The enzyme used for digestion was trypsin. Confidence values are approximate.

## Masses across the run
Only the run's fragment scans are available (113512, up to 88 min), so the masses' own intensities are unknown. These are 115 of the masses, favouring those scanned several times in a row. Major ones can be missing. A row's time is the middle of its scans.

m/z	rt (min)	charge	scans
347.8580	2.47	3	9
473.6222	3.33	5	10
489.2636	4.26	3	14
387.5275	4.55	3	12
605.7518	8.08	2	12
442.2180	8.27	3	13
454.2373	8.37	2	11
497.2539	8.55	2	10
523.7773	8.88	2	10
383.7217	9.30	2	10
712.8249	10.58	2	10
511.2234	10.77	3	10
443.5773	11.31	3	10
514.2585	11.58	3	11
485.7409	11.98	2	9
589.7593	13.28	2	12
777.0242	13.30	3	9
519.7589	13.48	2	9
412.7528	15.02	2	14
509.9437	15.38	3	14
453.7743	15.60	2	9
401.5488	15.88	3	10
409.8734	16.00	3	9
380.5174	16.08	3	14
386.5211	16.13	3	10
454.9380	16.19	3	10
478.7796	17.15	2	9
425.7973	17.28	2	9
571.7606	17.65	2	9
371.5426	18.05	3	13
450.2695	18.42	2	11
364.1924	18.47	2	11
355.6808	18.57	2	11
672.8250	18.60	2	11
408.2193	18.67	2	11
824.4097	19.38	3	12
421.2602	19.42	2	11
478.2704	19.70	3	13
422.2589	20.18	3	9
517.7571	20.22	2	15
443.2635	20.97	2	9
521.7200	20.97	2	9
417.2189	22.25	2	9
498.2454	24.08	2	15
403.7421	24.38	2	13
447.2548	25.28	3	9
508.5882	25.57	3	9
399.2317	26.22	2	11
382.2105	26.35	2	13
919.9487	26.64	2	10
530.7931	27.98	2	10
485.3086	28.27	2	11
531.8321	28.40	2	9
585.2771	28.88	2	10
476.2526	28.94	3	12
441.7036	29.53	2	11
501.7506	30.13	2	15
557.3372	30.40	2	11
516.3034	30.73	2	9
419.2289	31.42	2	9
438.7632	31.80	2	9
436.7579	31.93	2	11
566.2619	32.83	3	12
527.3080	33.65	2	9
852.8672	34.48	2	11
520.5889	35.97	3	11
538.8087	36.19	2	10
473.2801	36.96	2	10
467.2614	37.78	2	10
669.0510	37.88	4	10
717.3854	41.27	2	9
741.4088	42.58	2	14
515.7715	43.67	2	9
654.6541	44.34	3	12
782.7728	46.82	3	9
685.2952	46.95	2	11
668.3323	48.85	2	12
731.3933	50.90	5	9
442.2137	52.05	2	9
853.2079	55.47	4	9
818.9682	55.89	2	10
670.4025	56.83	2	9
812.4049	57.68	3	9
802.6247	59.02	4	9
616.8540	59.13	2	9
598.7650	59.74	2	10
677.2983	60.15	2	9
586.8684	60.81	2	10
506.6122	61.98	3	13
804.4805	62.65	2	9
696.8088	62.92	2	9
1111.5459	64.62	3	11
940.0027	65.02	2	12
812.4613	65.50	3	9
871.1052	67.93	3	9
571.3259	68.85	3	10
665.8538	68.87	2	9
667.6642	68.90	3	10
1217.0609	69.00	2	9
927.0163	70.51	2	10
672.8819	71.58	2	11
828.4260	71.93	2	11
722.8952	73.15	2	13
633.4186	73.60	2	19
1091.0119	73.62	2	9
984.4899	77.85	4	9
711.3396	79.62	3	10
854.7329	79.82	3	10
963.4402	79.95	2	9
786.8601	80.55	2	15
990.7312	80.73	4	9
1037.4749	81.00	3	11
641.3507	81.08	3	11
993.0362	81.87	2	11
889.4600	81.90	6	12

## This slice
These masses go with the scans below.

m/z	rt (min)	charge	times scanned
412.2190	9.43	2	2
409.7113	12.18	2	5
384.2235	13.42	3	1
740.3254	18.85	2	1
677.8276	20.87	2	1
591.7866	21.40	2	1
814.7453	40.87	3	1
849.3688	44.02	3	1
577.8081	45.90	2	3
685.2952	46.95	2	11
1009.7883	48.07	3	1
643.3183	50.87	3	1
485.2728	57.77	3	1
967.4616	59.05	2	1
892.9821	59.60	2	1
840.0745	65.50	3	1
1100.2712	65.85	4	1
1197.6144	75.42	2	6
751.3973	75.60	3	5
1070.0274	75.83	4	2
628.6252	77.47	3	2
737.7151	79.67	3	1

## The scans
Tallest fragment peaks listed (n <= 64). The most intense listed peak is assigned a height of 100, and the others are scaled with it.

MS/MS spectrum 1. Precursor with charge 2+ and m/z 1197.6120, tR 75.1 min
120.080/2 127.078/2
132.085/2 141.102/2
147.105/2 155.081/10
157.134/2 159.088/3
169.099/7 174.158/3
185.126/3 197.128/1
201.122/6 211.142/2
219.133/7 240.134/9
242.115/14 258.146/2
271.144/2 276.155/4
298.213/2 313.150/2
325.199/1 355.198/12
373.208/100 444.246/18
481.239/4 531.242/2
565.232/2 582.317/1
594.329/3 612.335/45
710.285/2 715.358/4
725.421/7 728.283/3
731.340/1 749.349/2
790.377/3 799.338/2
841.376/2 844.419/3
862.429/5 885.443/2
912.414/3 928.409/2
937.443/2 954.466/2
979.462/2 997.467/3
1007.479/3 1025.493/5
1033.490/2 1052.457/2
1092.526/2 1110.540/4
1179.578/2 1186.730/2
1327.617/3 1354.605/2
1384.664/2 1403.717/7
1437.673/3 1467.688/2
Sequence: AIISGSADFYSNTGALTLPAAPGSL (prob. 99%)
Identified fragments:
| m/z | ion |
|---|---|
| 120.080 | imm(F) |
| 141.102 | PA-CO internal |
| 155.081 | PG internal |
| 157.134 | a_2 |
| 169.099 | PA internal |
| 185.126 | b_2 |
| 201.122 | y_2-H2O |
| 211.142 | LP internal |
| 219.133 | y_2 |
| 240.134 | PAA internal |
| 242.115 | PGS internal |
| 258.146 | y_3-H2O |
| 276.155 | y_3 |
| 298.213 | b_3 |
| 313.150 | APGS internal |
| 355.198 | y_4-H2O |
| 373.208 | y_4 |
| 444.246 | y_5 |
| 481.239 | PAAPGS internal |
| 582.317 | b_7-H2O |
| 594.329 | y_7-H2O |
| 612.335 | y_7 |
| 715.358 | b_8 |
| 725.421 | y_8 |
| 844.419 | b_9-H2O |
| 862.429 | b_9 |
| 1007.479 | b_10-H2O |
| 1025.493 | b_10 |
| 1327.617 | b_13 |
| 1437.673 | b_15-H2O |

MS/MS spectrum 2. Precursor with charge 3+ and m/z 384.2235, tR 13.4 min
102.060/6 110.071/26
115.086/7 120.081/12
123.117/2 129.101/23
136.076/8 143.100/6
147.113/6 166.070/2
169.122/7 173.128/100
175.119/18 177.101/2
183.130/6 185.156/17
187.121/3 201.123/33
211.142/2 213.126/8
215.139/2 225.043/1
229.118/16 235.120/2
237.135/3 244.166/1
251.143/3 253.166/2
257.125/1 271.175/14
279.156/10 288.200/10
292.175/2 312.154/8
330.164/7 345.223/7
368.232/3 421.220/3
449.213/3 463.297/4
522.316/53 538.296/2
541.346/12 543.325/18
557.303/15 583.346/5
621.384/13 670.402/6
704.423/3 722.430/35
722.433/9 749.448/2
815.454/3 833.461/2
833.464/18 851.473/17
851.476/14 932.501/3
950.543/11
Sequence: SLVETVHPIR (prob. 99%)
Identified fragments:
| m/z | ion |
|---|---|
| 110.071 | imm(H) |
| 173.128 | a_2 |
| 175.119 | y_1 |
| 201.123 | b_2 |
| 211.142 | PI internal |
| 229.118 | VE internal |
| 235.120 | HP internal |
| 237.135 | VH internal |
| 271.175 | y_2-NH3 |
| 288.200 | y_2 |
| 312.154 | VET-H2O internal |
| 330.164 | VET internal |
| 368.232 | y_3-NH3 |
| 522.316 | y_4 |
| 621.384 | y_5 |
| 704.423 | y_6-H2O |
| 722.430 | y_6 |
| 833.464 | y_7-H2O |
| 851.473 | y_7 |
| 950.543 | y_8 |

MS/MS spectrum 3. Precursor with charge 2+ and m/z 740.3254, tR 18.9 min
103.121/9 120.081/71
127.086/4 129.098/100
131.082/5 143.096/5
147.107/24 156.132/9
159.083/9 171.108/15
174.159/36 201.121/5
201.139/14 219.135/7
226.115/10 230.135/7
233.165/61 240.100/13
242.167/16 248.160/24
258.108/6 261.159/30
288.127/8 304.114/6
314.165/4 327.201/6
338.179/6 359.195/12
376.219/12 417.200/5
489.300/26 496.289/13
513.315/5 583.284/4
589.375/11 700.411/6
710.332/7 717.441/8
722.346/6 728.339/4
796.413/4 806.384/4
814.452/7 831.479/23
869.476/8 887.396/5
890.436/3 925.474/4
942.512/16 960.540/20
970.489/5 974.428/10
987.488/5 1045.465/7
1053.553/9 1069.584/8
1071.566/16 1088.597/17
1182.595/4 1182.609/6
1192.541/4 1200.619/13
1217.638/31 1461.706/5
Sequence: SAEFASSSSSMNFK (prob. 65%)
Identified fragments:
| m/z | ion |
|---|---|
| 120.081 | imm(F) |
| 131.082 | a_2 |
| 887.396 | y_8 |
| 974.428 | y_9 |
| 1045.465 | y_10 |
| 1192.541 | y_11 |

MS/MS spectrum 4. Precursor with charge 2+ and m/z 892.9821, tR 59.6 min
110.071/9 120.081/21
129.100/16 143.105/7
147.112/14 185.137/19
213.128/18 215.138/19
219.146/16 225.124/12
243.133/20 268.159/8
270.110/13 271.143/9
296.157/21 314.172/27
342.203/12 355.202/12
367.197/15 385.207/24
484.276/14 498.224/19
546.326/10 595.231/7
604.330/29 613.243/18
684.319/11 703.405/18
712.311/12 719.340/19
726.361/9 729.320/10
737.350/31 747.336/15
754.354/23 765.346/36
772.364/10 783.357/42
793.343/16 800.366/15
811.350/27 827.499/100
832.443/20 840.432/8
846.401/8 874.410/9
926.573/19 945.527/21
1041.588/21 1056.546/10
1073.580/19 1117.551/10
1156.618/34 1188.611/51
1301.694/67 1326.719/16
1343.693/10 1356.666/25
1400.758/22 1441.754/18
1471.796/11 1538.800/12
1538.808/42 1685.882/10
Sequence: ELAAVLDQLEVSQEIK (prob. 99%)
Identified fragments:
| m/z | ion |
|---|---|
| 147.112 | y_1 |
| 215.138 | a_2 |
| 225.124 | b_2-H2O |
| 243.133 | b_2 |
| 296.157 | b_3-H2O |
| 314.172 | b_3 |
| 342.203 | LEV internal |
| 367.197 | b_4-H2O |
| 385.207 | b_4 |
| 484.276 | b_5 |
| 604.330 | y_5 |
| 703.405 | y_6 |
| 832.443 | y_7 |
| 945.527 | y_8 |
| 1056.546 | y_9-NH3 |
| 1073.580 | y_9 |
| 1188.611 | y_10 |
| 1301.694 | y_11 |
| 1400.758 | y_12 |
| 1471.796 | y_13 |

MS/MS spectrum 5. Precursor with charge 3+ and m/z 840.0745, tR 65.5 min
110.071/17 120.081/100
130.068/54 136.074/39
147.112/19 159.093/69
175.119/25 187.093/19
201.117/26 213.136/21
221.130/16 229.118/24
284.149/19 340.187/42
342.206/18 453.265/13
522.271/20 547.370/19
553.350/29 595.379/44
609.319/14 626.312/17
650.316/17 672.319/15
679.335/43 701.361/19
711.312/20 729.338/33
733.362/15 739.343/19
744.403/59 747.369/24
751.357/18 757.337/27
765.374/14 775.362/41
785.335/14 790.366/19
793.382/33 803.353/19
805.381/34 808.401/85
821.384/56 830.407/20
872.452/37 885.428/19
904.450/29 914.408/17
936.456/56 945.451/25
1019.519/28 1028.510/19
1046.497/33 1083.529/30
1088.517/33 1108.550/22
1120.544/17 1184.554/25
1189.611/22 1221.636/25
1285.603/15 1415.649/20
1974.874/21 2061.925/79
Sequence: PELITFEDTWTTFQGTQTM(+15.99)VR selected as M+1 (prob. 99%)
Identified fragments:
| m/z | ion |
|---|---|
| 120.081 | imm(F) |
| 159.093 | imm(W) |
| 175.119 | y_1 |
| 340.187 | b_3 |
| 453.265 | b_4 |
| 522.271 | y_4 |
| 650.316 | y_5 |
| 733.362 | y_6-H2O |
| 808.401 | y_7 |
| 872.452 | y_8-CH4SO |
| 936.456 | y_8 |
| 945.451 | b_8 |
| 1019.519 | y_9-CH4SO |
| 1028.510 | b_9-H2O |
| 1046.497 | b_9 |
| 1083.529 | y_9 |
| 1184.554 | y_10 |
| 1285.603 | y_11 |

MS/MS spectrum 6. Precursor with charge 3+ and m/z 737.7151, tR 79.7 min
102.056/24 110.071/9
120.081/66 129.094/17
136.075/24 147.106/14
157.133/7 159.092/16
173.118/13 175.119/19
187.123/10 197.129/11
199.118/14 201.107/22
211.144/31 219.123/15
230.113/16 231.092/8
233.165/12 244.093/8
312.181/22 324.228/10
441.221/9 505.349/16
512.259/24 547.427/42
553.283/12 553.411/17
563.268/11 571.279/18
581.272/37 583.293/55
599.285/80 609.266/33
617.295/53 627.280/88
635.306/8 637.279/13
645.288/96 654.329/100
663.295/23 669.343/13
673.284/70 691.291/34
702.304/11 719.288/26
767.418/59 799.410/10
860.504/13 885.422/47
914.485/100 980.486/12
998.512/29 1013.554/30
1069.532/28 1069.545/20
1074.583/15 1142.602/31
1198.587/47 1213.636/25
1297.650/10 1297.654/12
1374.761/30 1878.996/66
Sequence: PLLTEDTDLAEVFLAAAEHR (prob. 99%)
Identified fragments:
| m/z | ion |
|---|---|
| 102.056 | imm(E) |
| 110.071 | imm(H) |
| 120.081 | imm(F) |
| 175.119 | y_1 |
| 211.144 | b_2 |
| 312.181 | y_2 |
| 324.228 | b_3 |
| 441.221 | y_3 |
| 512.259 | y_4 |
| 583.293 | y_5 |
| 654.329 | y_6 |
| 669.343 | b_6 |
| 767.418 | y_7 |
| 885.422 | b_8 |
| 914.485 | y_8 |
| 998.512 | b_9 |
| 1013.554 | y_9 |
| 1069.545 | b_10 |
| 1142.602 | y_10 |
| 1198.587 | b_11 |
| 1213.636 | y_11 |
| 1297.654 | b_12 |

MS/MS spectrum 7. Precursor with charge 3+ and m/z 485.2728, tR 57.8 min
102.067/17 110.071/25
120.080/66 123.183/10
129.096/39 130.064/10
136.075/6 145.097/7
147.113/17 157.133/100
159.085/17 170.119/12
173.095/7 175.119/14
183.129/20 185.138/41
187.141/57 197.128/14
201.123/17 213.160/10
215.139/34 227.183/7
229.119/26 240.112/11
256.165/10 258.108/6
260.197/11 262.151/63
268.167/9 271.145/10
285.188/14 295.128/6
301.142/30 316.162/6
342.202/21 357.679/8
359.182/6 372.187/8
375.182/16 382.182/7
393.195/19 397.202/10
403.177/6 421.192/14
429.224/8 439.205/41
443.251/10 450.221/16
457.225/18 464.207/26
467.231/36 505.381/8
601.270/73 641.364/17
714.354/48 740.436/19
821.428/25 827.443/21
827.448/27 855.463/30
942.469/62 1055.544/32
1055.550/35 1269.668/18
Sequence: ALTLLDLIHSDSR (prob. 99%)
Identified fragments:
| m/z | ion |
|---|---|
| 110.071 | imm(H) |
| 157.133 | a_2 |
| 175.119 | y_1 |
| 262.151 | y_2 |
| 268.167 | b_3-H2O |
| 301.142 | y_5++ |
| 342.202 | LLD internal |
| 357.679 | y_6++ |
| 443.251 | TLLD internal |
| 464.207 | y_4 |
| 601.270 | y_5 |
| 714.354 | y_6 |
| 827.443 | y_7 |
| 942.469 | y_8 |
| 1055.550 | y_9 |
| 1269.668 | y_11 |

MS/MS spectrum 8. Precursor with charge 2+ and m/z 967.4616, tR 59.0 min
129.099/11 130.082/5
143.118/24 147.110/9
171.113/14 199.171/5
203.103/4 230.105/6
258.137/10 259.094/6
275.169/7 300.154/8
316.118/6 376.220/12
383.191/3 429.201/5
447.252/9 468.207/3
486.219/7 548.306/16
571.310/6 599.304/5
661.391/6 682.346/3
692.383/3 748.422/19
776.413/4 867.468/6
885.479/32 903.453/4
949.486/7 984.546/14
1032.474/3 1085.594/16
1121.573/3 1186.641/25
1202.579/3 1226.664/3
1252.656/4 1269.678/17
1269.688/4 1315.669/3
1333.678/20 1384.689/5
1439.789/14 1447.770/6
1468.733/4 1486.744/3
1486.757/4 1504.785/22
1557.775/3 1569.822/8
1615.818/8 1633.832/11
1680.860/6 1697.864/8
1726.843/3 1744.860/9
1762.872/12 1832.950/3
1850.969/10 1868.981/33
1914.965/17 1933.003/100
Sequence: GIEEGLMTTVHSMTATQK (prob. 90%)
Identified fragments:
| m/z | ion |
|---|---|
| 143.118 | a_2 |
| 147.110 | y_1 |
| 171.113 | b_2 |
| 275.169 | y_2 |
| 300.154 | b_3 |
| 376.220 | y_3 |
| 429.201 | b_4 |
| 447.252 | y_4 |
| 468.207 | b_5-H2O |
| 486.219 | b_5 |
| 548.306 | y_5 |
| 571.310 | a_6 |
| 599.304 | b_6 |

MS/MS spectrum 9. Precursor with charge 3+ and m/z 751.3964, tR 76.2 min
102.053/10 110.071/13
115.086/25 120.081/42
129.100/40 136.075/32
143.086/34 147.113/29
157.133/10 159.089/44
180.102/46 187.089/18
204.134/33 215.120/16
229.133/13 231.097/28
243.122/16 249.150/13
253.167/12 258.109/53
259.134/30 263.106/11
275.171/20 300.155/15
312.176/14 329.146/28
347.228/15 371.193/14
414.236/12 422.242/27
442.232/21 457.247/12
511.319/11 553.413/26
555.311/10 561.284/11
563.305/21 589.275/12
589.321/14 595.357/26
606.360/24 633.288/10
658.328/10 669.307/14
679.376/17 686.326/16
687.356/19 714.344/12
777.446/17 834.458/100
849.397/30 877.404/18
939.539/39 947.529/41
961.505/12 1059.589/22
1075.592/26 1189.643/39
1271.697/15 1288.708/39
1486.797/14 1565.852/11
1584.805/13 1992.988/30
Sequence: WWDVVSADDKYATVIALLGK selected as M+2 (prob. 40%)
Identified fragments:
| m/z | ion |
|---|---|
| 136.075 | imm(Y) |
| 147.113 | y_1 |
| 159.089 | imm(W) |
| 204.134 | y_2 |
| 686.326 | b_5 |

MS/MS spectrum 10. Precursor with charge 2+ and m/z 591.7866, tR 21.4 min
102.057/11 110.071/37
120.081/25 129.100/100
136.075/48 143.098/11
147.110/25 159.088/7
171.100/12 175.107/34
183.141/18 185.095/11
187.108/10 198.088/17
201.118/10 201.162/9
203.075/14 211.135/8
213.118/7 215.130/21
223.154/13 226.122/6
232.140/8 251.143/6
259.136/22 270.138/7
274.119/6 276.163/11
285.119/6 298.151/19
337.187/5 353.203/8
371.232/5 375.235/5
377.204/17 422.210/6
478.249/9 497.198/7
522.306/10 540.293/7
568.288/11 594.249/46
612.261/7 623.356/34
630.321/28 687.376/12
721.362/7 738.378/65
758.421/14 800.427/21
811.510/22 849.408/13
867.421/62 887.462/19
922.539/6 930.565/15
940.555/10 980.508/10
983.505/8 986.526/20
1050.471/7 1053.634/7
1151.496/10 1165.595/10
Sequence: DSLEN(+0.98)TFVTR (prob. 99%)
Identified fragments:
| m/z | ion |
|---|---|
| 102.057 | imm(E) |
| 120.081 | imm(F) |
| 259.136 | y_2-NH3 |
| 276.163 | y_2 |
| 375.235 | y_3 |
| 522.306 | y_4 |
| 623.356 | y_5 |
| 721.362 | y_6-NH3 |
| 738.378 | y_6 |
| 849.408 | y_7-H2O |
| 867.421 | y_7 |
| 980.508 | y_8 |

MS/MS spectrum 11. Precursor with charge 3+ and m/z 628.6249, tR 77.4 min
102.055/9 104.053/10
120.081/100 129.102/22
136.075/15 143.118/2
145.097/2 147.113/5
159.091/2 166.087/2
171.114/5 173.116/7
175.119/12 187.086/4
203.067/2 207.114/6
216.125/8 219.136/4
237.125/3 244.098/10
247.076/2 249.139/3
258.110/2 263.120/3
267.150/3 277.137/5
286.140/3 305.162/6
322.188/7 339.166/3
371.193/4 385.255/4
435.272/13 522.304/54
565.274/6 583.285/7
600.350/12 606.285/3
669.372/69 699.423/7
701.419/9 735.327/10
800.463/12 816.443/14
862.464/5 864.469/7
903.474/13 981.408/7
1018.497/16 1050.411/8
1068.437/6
Sequence: SKFENEMDSFFSLFR (prob. 98%)
Identified fragments:
| m/z | ion |
|---|---|
| 102.055 | imm(E) |
| 104.053 | imm(M) |
| 120.081 | imm(F) |
| 175.119 | y_1 |
| 203.067 | DS internal |
| 247.076 | MD internal |
| 305.162 | y_2-NH3 |
| 322.188 | y_2 |
| 435.272 | y_3 |
| 522.304 | y_4 |
| 606.285 | b_5 |
| 669.372 | y_5 |
| 735.327 | b_6 |
| 816.443 | y_6 |
| 903.474 | y_7 |
| 981.408 | b_8 |
| 1018.497 | y_8 |
| 1050.411 | b_9-H2O |
| 1068.437 | b_9 |

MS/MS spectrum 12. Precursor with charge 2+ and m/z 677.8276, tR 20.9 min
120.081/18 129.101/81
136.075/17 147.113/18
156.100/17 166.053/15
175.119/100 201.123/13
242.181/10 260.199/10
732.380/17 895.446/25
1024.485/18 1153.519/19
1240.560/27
Sequence: LSEEYDEEVLK selected as M+1 (prob. 99%)
Identified fragments:
| m/z | ion |
|---|---|
| 129.101 | y_1-H2O |
| 136.075 | imm(Y) |
| 147.113 | y_1 |
| 201.123 | b_2 |
| 260.199 | y_2 |
| 732.380 | y_6 |
| 895.446 | y_7 |
| 1024.485 | y_8 |
| 1153.519 | y_9 |
| 1240.560 | y_10 |

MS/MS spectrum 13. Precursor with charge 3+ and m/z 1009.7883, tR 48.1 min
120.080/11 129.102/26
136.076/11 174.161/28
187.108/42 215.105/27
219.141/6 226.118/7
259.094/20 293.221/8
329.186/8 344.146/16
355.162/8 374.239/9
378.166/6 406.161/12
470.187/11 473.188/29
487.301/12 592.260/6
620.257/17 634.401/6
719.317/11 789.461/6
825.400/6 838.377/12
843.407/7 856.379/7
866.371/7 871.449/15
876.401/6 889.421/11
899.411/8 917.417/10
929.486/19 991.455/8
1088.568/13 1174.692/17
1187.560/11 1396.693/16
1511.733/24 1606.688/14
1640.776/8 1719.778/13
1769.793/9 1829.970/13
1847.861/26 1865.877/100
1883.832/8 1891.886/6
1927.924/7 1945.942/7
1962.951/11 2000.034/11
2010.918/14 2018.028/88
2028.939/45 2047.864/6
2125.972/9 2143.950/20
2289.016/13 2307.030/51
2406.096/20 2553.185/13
Sequence: DVEEFVYDYPQEN(+0.98)GNHTDTHFLNIK selected as M+2 (prob. 90%)
Identified fragments:
| m/z | ion |
|---|---|
| 120.080 | imm(F) |
| 129.102 | y_1-H2O |
| 136.076 | imm(Y) |
| 187.108 | a_2 |
| 215.105 | b_2 |
| 226.118 | PQ internal |
| 259.094 | EE internal |
| 344.146 | b_3 |
| 355.162 | PQE internal |
| 374.239 | y_3 |
| 378.166 | VYD internal |
| 406.161 | EEF internal |
| 470.187 | PQEN(+0.98) internal |
| 473.188 | b_4 |
| 592.260 | a_5 |
| 620.257 | b_5 |
| 634.401 | y_5 |
| 719.317 | b_6 |
| 876.401 | y_15-NH3++ |
| 1088.568 | y_9 |
| 1396.693 | y_12 |
| 1511.733 | y_13 |
| 1640.776 | y_14 |
| 1847.861 | y_16-H2O |
| 1865.877 | y_16 |
| 2010.918 | y_17-H2O |
| 2028.939 | y_17 |
| 2125.972 | y_18-H2O |
| 2143.950 | y_18 |
| 2289.016 | y_19-H2O |
| 2307.030 | y_19 |
| 2406.096 | y_20 |
| 2553.185 | y_21 |

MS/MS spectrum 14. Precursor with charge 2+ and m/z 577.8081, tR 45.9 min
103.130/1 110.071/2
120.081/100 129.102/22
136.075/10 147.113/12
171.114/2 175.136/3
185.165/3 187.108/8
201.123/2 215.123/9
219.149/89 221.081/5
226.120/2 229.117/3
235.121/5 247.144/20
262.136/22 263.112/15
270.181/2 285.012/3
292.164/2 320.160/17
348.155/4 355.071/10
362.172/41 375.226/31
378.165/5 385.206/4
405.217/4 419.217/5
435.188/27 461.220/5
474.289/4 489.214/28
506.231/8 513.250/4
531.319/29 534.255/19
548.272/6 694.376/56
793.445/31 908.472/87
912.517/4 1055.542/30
Sequence: VFDVYGVIDK (prob. 99%)
Identified fragments:
| m/z | ion |
|---|---|
| 120.081 | imm(F) |
| 129.102 | y_1-H2O |
| 136.075 | imm(Y) |
| 147.113 | y_1 |
| 201.123 | ID-CO internal |
| 219.149 | a_2 |
| 229.117 | ID internal |
| 247.144 | b_2 |
| 262.136 | y_2 |
| 270.181 | GVI internal |
| 320.160 | VYG internal |
| 362.172 | b_3 |
| 375.226 | y_3 |
| 378.165 | DVY internal |
| 385.206 | GVID internal |
| 435.188 | DVYG internal |
| 474.289 | y_4 |
| 531.319 | y_5 |
| 694.376 | y_6 |
| 793.445 | y_7 |
| 908.472 | y_8 |
| 1055.542 | y_9 |

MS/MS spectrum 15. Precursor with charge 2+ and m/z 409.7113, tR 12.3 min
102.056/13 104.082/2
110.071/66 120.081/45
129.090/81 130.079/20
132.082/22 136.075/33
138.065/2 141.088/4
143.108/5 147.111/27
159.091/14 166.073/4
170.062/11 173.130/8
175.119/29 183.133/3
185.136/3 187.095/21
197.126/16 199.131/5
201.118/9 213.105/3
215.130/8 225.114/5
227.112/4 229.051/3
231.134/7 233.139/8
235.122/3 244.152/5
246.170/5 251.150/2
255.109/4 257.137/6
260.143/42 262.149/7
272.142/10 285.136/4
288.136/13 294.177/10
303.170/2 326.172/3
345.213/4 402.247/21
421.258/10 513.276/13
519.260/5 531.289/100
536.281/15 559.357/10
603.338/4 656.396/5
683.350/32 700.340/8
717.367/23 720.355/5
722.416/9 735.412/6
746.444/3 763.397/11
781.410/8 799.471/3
Sequence: TWEIGGR (prob. 95%)
Identified fragments:
| m/z | ion |
|---|---|
| 102.056 | imm(E) |
| 159.091 | imm(W) |
| 175.119 | y_1 |
| 260.143 | a_2 |
| 288.136 | b_2 |
| 402.247 | y_4 |
| 513.276 | y_5-H2O |
| 531.289 | y_5 |
| 700.340 | y_6-NH3 |
| 717.367 | y_6 |

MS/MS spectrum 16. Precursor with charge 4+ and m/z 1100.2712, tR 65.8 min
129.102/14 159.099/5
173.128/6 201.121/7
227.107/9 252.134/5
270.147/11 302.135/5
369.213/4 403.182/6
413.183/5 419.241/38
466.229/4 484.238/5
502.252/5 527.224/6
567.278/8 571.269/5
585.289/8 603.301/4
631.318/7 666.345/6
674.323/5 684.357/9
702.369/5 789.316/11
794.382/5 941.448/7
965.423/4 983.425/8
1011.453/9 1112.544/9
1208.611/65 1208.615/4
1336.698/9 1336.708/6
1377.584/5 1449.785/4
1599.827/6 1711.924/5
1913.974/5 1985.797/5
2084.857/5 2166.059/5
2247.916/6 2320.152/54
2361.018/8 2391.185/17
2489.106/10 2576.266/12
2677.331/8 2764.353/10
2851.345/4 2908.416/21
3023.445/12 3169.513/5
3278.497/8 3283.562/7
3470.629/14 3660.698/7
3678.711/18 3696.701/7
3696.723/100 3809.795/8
Sequence: VTSVDSLPEWNFDGSSTGQAPGHDSDVYLKPVAFYPDPFR (prob. 99%)
Identified fragments:
| m/z | ion |
|---|---|
| 173.128 | a_2 |
| 201.121 | b_2 |
| 270.147 | b_3-H2O |
| 302.135 | SVD internal |
| 369.213 | b_4-H2O |
| 403.182 | TSVD internal |
| 413.183 | PEW internal |
| 419.241 | y_3 |
| 484.238 | b_5-H2O |
| 502.252 | b_5 |
| 527.224 | PEWN internal |
| 571.269 | b_6-H2O |
| 631.318 | y_5 |
| 684.357 | b_7-H2O |
| 702.369 | b_7 |
| 794.382 | y_6 |
| 941.448 | y_7 |
| 1208.611 | y_10 |
| 1336.708 | y_11 |
| 1449.785 | y_12 |
| 1711.924 | y_14 |
| 1913.974 | y_16 |
| 2166.059 | y_18 |
| 2320.152 | y_20 |
| 2391.185 | y_21 |
| 2576.266 | y_23 |
| 2677.331 | y_24 |
| 2764.353 | y_25 |
| 2851.345 | y_26 |
| 2908.416 | y_27 |
| 3023.445 | y_28 |
| 3470.629 | y_31 |
| 3678.711 | y_33-H2O |
| 3696.701 | y_33 |
| 3809.795 | y_34 |

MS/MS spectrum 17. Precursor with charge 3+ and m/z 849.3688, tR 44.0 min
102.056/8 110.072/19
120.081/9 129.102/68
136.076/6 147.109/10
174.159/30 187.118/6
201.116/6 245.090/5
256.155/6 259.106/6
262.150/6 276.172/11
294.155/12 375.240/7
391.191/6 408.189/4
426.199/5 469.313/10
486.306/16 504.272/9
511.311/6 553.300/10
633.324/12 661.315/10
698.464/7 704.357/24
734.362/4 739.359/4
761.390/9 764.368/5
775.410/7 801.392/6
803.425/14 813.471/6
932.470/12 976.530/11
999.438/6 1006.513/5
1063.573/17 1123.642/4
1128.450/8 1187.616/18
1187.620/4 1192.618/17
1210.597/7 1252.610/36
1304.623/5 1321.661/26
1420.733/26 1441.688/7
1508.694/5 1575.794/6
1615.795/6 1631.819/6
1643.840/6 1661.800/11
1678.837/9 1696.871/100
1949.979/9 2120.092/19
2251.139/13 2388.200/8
Sequence: ALDPENDDEELDEEEVAELESR (prob. 90%)
Identified fragments:
| m/z | ion |
|---|---|
| 102.056 | imm(E) |
| 262.150 | y_2 |
| 391.191 | y_3 |
| 504.272 | y_4 |
| 633.324 | y_5 |
| 704.357 | y_6 |
| 803.425 | y_7 |
| 932.470 | y_8 |
| 1128.450 | b_10 |

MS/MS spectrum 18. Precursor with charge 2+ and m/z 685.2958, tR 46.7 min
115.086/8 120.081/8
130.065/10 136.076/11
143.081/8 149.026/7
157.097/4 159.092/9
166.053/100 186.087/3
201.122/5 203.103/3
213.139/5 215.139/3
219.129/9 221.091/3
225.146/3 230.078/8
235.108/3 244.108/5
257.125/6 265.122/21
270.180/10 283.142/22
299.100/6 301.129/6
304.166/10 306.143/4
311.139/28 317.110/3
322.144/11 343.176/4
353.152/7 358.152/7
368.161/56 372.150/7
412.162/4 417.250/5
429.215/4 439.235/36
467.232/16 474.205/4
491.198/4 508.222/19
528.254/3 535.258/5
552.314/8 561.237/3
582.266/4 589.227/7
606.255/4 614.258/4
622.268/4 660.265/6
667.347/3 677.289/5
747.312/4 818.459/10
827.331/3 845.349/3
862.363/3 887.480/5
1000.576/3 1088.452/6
Sequence: AANDSFAANWGVM(+15.99) (prob. 99%)
Identified fragments:
| m/z | ion |
|---|---|
| 115.086 | a_2 |
| 120.081 | imm(F) |
| 143.081 | b_2 |
| 159.092 | imm(W) |
| 166.053 | y_1 |
| 201.122 | y_2-CH4SO |
| 257.125 | b_3 |
| 265.122 | y_2 |
| 299.100 | NDS-H2O internal |
| 306.143 | SFA internal |
| 317.110 | NDS internal |
| 322.144 | y_3 |
| 343.176 | WGV internal |
| 358.152 | NWG internal |
| 372.150 | b_4 |
| 508.222 | y_4 |
| 589.227 | b_6-NH3 |
| 606.255 | b_6 |
| 622.268 | y_5 |
| 660.265 | b_7-NH3 |
| 677.289 | b_7 |
| 747.312 | y_7-NH3 |
| 845.349 | b_9-NH3 |
| 862.363 | b_9 |
| 1088.452 | b_11-NH3 |

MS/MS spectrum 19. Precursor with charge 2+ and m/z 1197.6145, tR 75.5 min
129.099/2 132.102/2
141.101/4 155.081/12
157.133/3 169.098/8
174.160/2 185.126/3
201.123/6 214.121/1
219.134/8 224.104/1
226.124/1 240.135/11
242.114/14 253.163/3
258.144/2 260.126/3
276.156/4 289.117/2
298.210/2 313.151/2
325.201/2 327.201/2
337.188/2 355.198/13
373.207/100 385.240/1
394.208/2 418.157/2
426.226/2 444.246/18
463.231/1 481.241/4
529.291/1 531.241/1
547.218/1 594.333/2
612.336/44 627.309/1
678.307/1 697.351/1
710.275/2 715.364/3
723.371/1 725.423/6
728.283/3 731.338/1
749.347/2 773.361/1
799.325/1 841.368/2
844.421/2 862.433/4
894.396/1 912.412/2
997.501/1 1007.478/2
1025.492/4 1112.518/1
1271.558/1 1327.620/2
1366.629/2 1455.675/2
Same precursor as scan 1 and at about the same time. Shared peaks include that scan's b_10, b_13, y_2, y_3, y_4, y_5, y_7 and y_8.
Sequence: AIISGSADFYSNTGALTLPAAPGSL (prob. 99%)
Identified fragments:
| m/z | ion |
|---|---|
| 132.102 | y_1 |
| 141.101 | PA-CO internal |
| 155.081 | PG internal |
| 157.133 | a_2 |
| 169.098 | PA internal |
| 185.126 | b_2 |
| 201.123 | y_2-H2O |
| 219.134 | y_2 |
| 224.104 | PGS-H2O internal |
| 240.135 | PAA internal |
| 242.114 | PGS internal |
| 258.144 | y_3-H2O |
| 276.156 | y_3 |
| 298.210 | b_3 |
| 313.151 | APGS internal |
| 337.188 | PAAP internal |
| 355.198 | y_4-H2O |
| 373.207 | y_4 |
| 385.240 | b_4 |
| 394.208 | PAAPG internal |
| 444.246 | y_5 |
| 481.241 | PAAPGS internal |
| 529.291 | b_6 |
| 594.333 | y_7-H2O |
| 612.336 | y_7 |
| 697.351 | b_8-H2O |
| 715.364 | b_8 |
| 725.423 | y_8 |
| 844.421 | b_9-H2O |
| 862.433 | b_9 |
| 997.501 | a_10 |
| 1007.478 | b_10-H2O |
| 1025.492 | b_10 |
| 1112.518 | b_11 |
| 1327.620 | b_13 |
| 1366.629 | b_14-H2O |
| 1455.675 | b_15 |

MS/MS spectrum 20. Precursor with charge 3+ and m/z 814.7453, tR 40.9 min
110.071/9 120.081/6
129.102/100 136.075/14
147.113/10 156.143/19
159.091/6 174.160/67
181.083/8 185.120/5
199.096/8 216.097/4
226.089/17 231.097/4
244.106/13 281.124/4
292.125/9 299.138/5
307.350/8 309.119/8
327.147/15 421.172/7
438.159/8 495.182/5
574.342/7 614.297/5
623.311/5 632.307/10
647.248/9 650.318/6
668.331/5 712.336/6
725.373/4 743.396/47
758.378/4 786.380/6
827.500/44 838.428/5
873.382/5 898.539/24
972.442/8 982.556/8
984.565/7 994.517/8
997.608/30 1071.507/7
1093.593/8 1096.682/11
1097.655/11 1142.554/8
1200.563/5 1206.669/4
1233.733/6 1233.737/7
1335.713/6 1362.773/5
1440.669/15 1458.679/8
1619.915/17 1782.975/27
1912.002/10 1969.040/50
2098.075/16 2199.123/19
Sequence: ENTEGEYSGIEHVVAPGVVQSIK (prob. 99%)
Identified fragments:
| m/z | ion |
|---|---|
| 110.071 | imm(H) |
| 129.102 | y_1-H2O |
| 136.075 | imm(Y) |
| 147.113 | y_1 |
| 216.097 | a_2 |
| 827.500 | y_8 |
| 898.539 | y_9 |
| 997.608 | y_10 |
| 1096.682 | y_11 |
| 1233.733 | y_12 |
| 1362.773 | y_13 |
| 1619.915 | y_16 |
| 1782.975 | y_17 |
| 1912.002 | y_18 |
| 1969.040 | y_19 |
| 2098.075 | y_20 |
| 2199.123 | y_21 |

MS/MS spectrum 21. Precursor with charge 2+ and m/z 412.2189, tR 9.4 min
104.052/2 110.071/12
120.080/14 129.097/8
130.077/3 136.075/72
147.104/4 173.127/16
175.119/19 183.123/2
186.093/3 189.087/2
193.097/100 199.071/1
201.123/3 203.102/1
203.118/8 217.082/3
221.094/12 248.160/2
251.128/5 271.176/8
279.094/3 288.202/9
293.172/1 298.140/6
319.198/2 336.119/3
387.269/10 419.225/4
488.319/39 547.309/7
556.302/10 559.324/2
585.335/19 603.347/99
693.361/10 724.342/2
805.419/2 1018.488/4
Sequence: GYDTVIR (prob. 98%)
Identified fragments:
| m/z | ion |
|---|---|
| 136.075 | imm(Y) |
| 173.127 | TV-CO internal |
| 175.119 | y_1 |
| 189.087 | DT-CO internal |
| 193.097 | a_2 |
| 199.071 | DT-H2O internal |
| 201.123 | TV internal |
| 217.082 | DT internal |
| 221.094 | b_2 |
| 271.176 | y_2-NH3 |
| 288.202 | y_2 |
| 293.172 | y_5-H2O++ |
| 336.119 | b_3 |
| 387.269 | y_3 |
| 488.319 | y_4 |
| 585.335 | y_5-H2O |
| 603.347 | y_5 |

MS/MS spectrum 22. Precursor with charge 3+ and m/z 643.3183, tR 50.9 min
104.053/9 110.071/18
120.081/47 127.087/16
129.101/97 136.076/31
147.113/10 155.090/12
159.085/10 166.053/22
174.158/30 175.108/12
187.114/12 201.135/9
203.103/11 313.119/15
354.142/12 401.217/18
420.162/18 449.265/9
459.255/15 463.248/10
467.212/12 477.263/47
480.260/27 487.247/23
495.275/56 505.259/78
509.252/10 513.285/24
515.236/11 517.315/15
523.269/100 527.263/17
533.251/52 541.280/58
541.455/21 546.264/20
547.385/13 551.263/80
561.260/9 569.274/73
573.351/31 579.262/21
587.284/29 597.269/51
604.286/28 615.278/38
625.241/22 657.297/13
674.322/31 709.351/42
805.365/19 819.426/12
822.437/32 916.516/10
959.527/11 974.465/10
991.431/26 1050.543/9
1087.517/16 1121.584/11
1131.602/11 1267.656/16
Sequence: SEHILEIIDAMQQENR selected as M+2 (prob. 99%)
Identified fragments:
| m/z | ion |
|---|---|
| 104.053 | imm(M) |
| 110.071 | imm(H) |
| 354.142 | b_3 |
| 459.255 | b_8-H2O++ |
| 546.264 | y_4 |
| 657.297 | y_5-NH3 |
| 674.322 | y_5 |
| 709.351 | b_6 |
| 805.365 | y_6 |
| 822.437 | b_7 |
| 991.431 | y_8 |
| 1050.543 | b_9 |
| 1121.584 | b_10 |

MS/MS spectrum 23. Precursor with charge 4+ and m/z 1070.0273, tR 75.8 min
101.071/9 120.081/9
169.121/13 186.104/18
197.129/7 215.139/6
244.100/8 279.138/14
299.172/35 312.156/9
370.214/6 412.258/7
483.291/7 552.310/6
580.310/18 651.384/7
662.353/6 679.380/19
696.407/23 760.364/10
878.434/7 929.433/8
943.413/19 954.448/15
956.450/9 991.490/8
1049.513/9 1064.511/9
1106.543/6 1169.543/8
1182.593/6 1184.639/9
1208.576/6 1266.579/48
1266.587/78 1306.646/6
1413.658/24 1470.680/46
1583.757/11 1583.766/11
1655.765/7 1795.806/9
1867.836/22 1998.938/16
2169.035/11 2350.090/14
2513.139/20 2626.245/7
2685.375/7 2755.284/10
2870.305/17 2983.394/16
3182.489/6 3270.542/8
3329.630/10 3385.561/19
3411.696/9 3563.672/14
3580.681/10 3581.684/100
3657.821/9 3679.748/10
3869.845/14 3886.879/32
Sequence: LGQLANVPVDSSLLDEIYHDGDASALLGFPSQGHTTGYYR (prob. 99%)
Identified fragments:
| m/z | ion |
|---|---|
| 101.071 | imm(Q) |
| 120.081 | imm(F) |
| 197.129 | VP internal |
| 299.172 | b_3 |
| 312.156 | PVD internal |
| 412.258 | b_4 |
| 483.291 | b_5 |
| 580.310 | b_6-NH3 |
| 679.380 | b_7-NH3 |
| 696.407 | b_7 |
| 760.364 | y_6 |
| 954.448 | y_8 |
| 1049.513 | y_20++ |
| 1169.543 | y_10 |
| 1266.587 | y_11 |
| 1413.658 | y_12 |
| 1470.680 | y_13 |
| 1583.757 | y_14 |
| 2350.090 | y_22 |
| 2513.139 | y_23 |
| 2626.245 | y_24 |
| 2755.284 | y_25 |
| 2870.305 | y_26 |
| 2983.394 | y_27 |
| 3270.542 | y_30 |
| 3385.561 | y_31 |
| 3563.672 | y_33-H2O |
| 3581.684 | y_33 |

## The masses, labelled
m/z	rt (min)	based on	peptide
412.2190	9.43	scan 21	GYDTVIR
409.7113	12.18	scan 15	TWEIGGR
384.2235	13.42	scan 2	SLVETVHPIR
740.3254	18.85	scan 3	SAEFASSSSSMNFK (uncertain)
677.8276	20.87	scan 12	LSEEYDEEVLK selected as M+1
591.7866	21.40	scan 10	DSLEN(+0.98)TFVTR
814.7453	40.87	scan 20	ENTEGEYSGIEHVVAPGVVQSIK
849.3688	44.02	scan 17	ALDPENDDEELDEEEVAELESR
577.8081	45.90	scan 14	VFDVYGVIDK
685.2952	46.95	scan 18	AANDSFAANWGVM(+15.99)
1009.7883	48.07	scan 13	DVEEFVYDYPQEN(+0.98)GNHTDTHFLNIK selected as M+2
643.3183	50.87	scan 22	SEHILEIIDAMQQENR selected as M+2
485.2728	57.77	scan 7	ALTLLDLIHSDSR
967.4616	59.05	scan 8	GIEEGLMTTVHSMTATQK
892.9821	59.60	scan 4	ELAAVLDQLEVSQEIK
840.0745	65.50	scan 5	PELITFEDTWTTFQGTQTM(+15.99)VR selected as M+1
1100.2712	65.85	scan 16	VTSVDSLPEWNFDGSSTGQAPGHDSDVYLKPVAFYPDPFR
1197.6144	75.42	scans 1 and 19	AIISGSADFYSNTGALTLPAAPGSL
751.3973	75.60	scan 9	WWDVVSADDKYATVIALLGK selected as M+2 (only a guess)
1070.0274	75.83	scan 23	LGQLANVPVDSSLLDEIYHDGDASALLGFPSQGHTTGYYR
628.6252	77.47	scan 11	SKFENEMDSFFSLFR
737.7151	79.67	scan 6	PLLTEDTDLAEVFLAAAEHR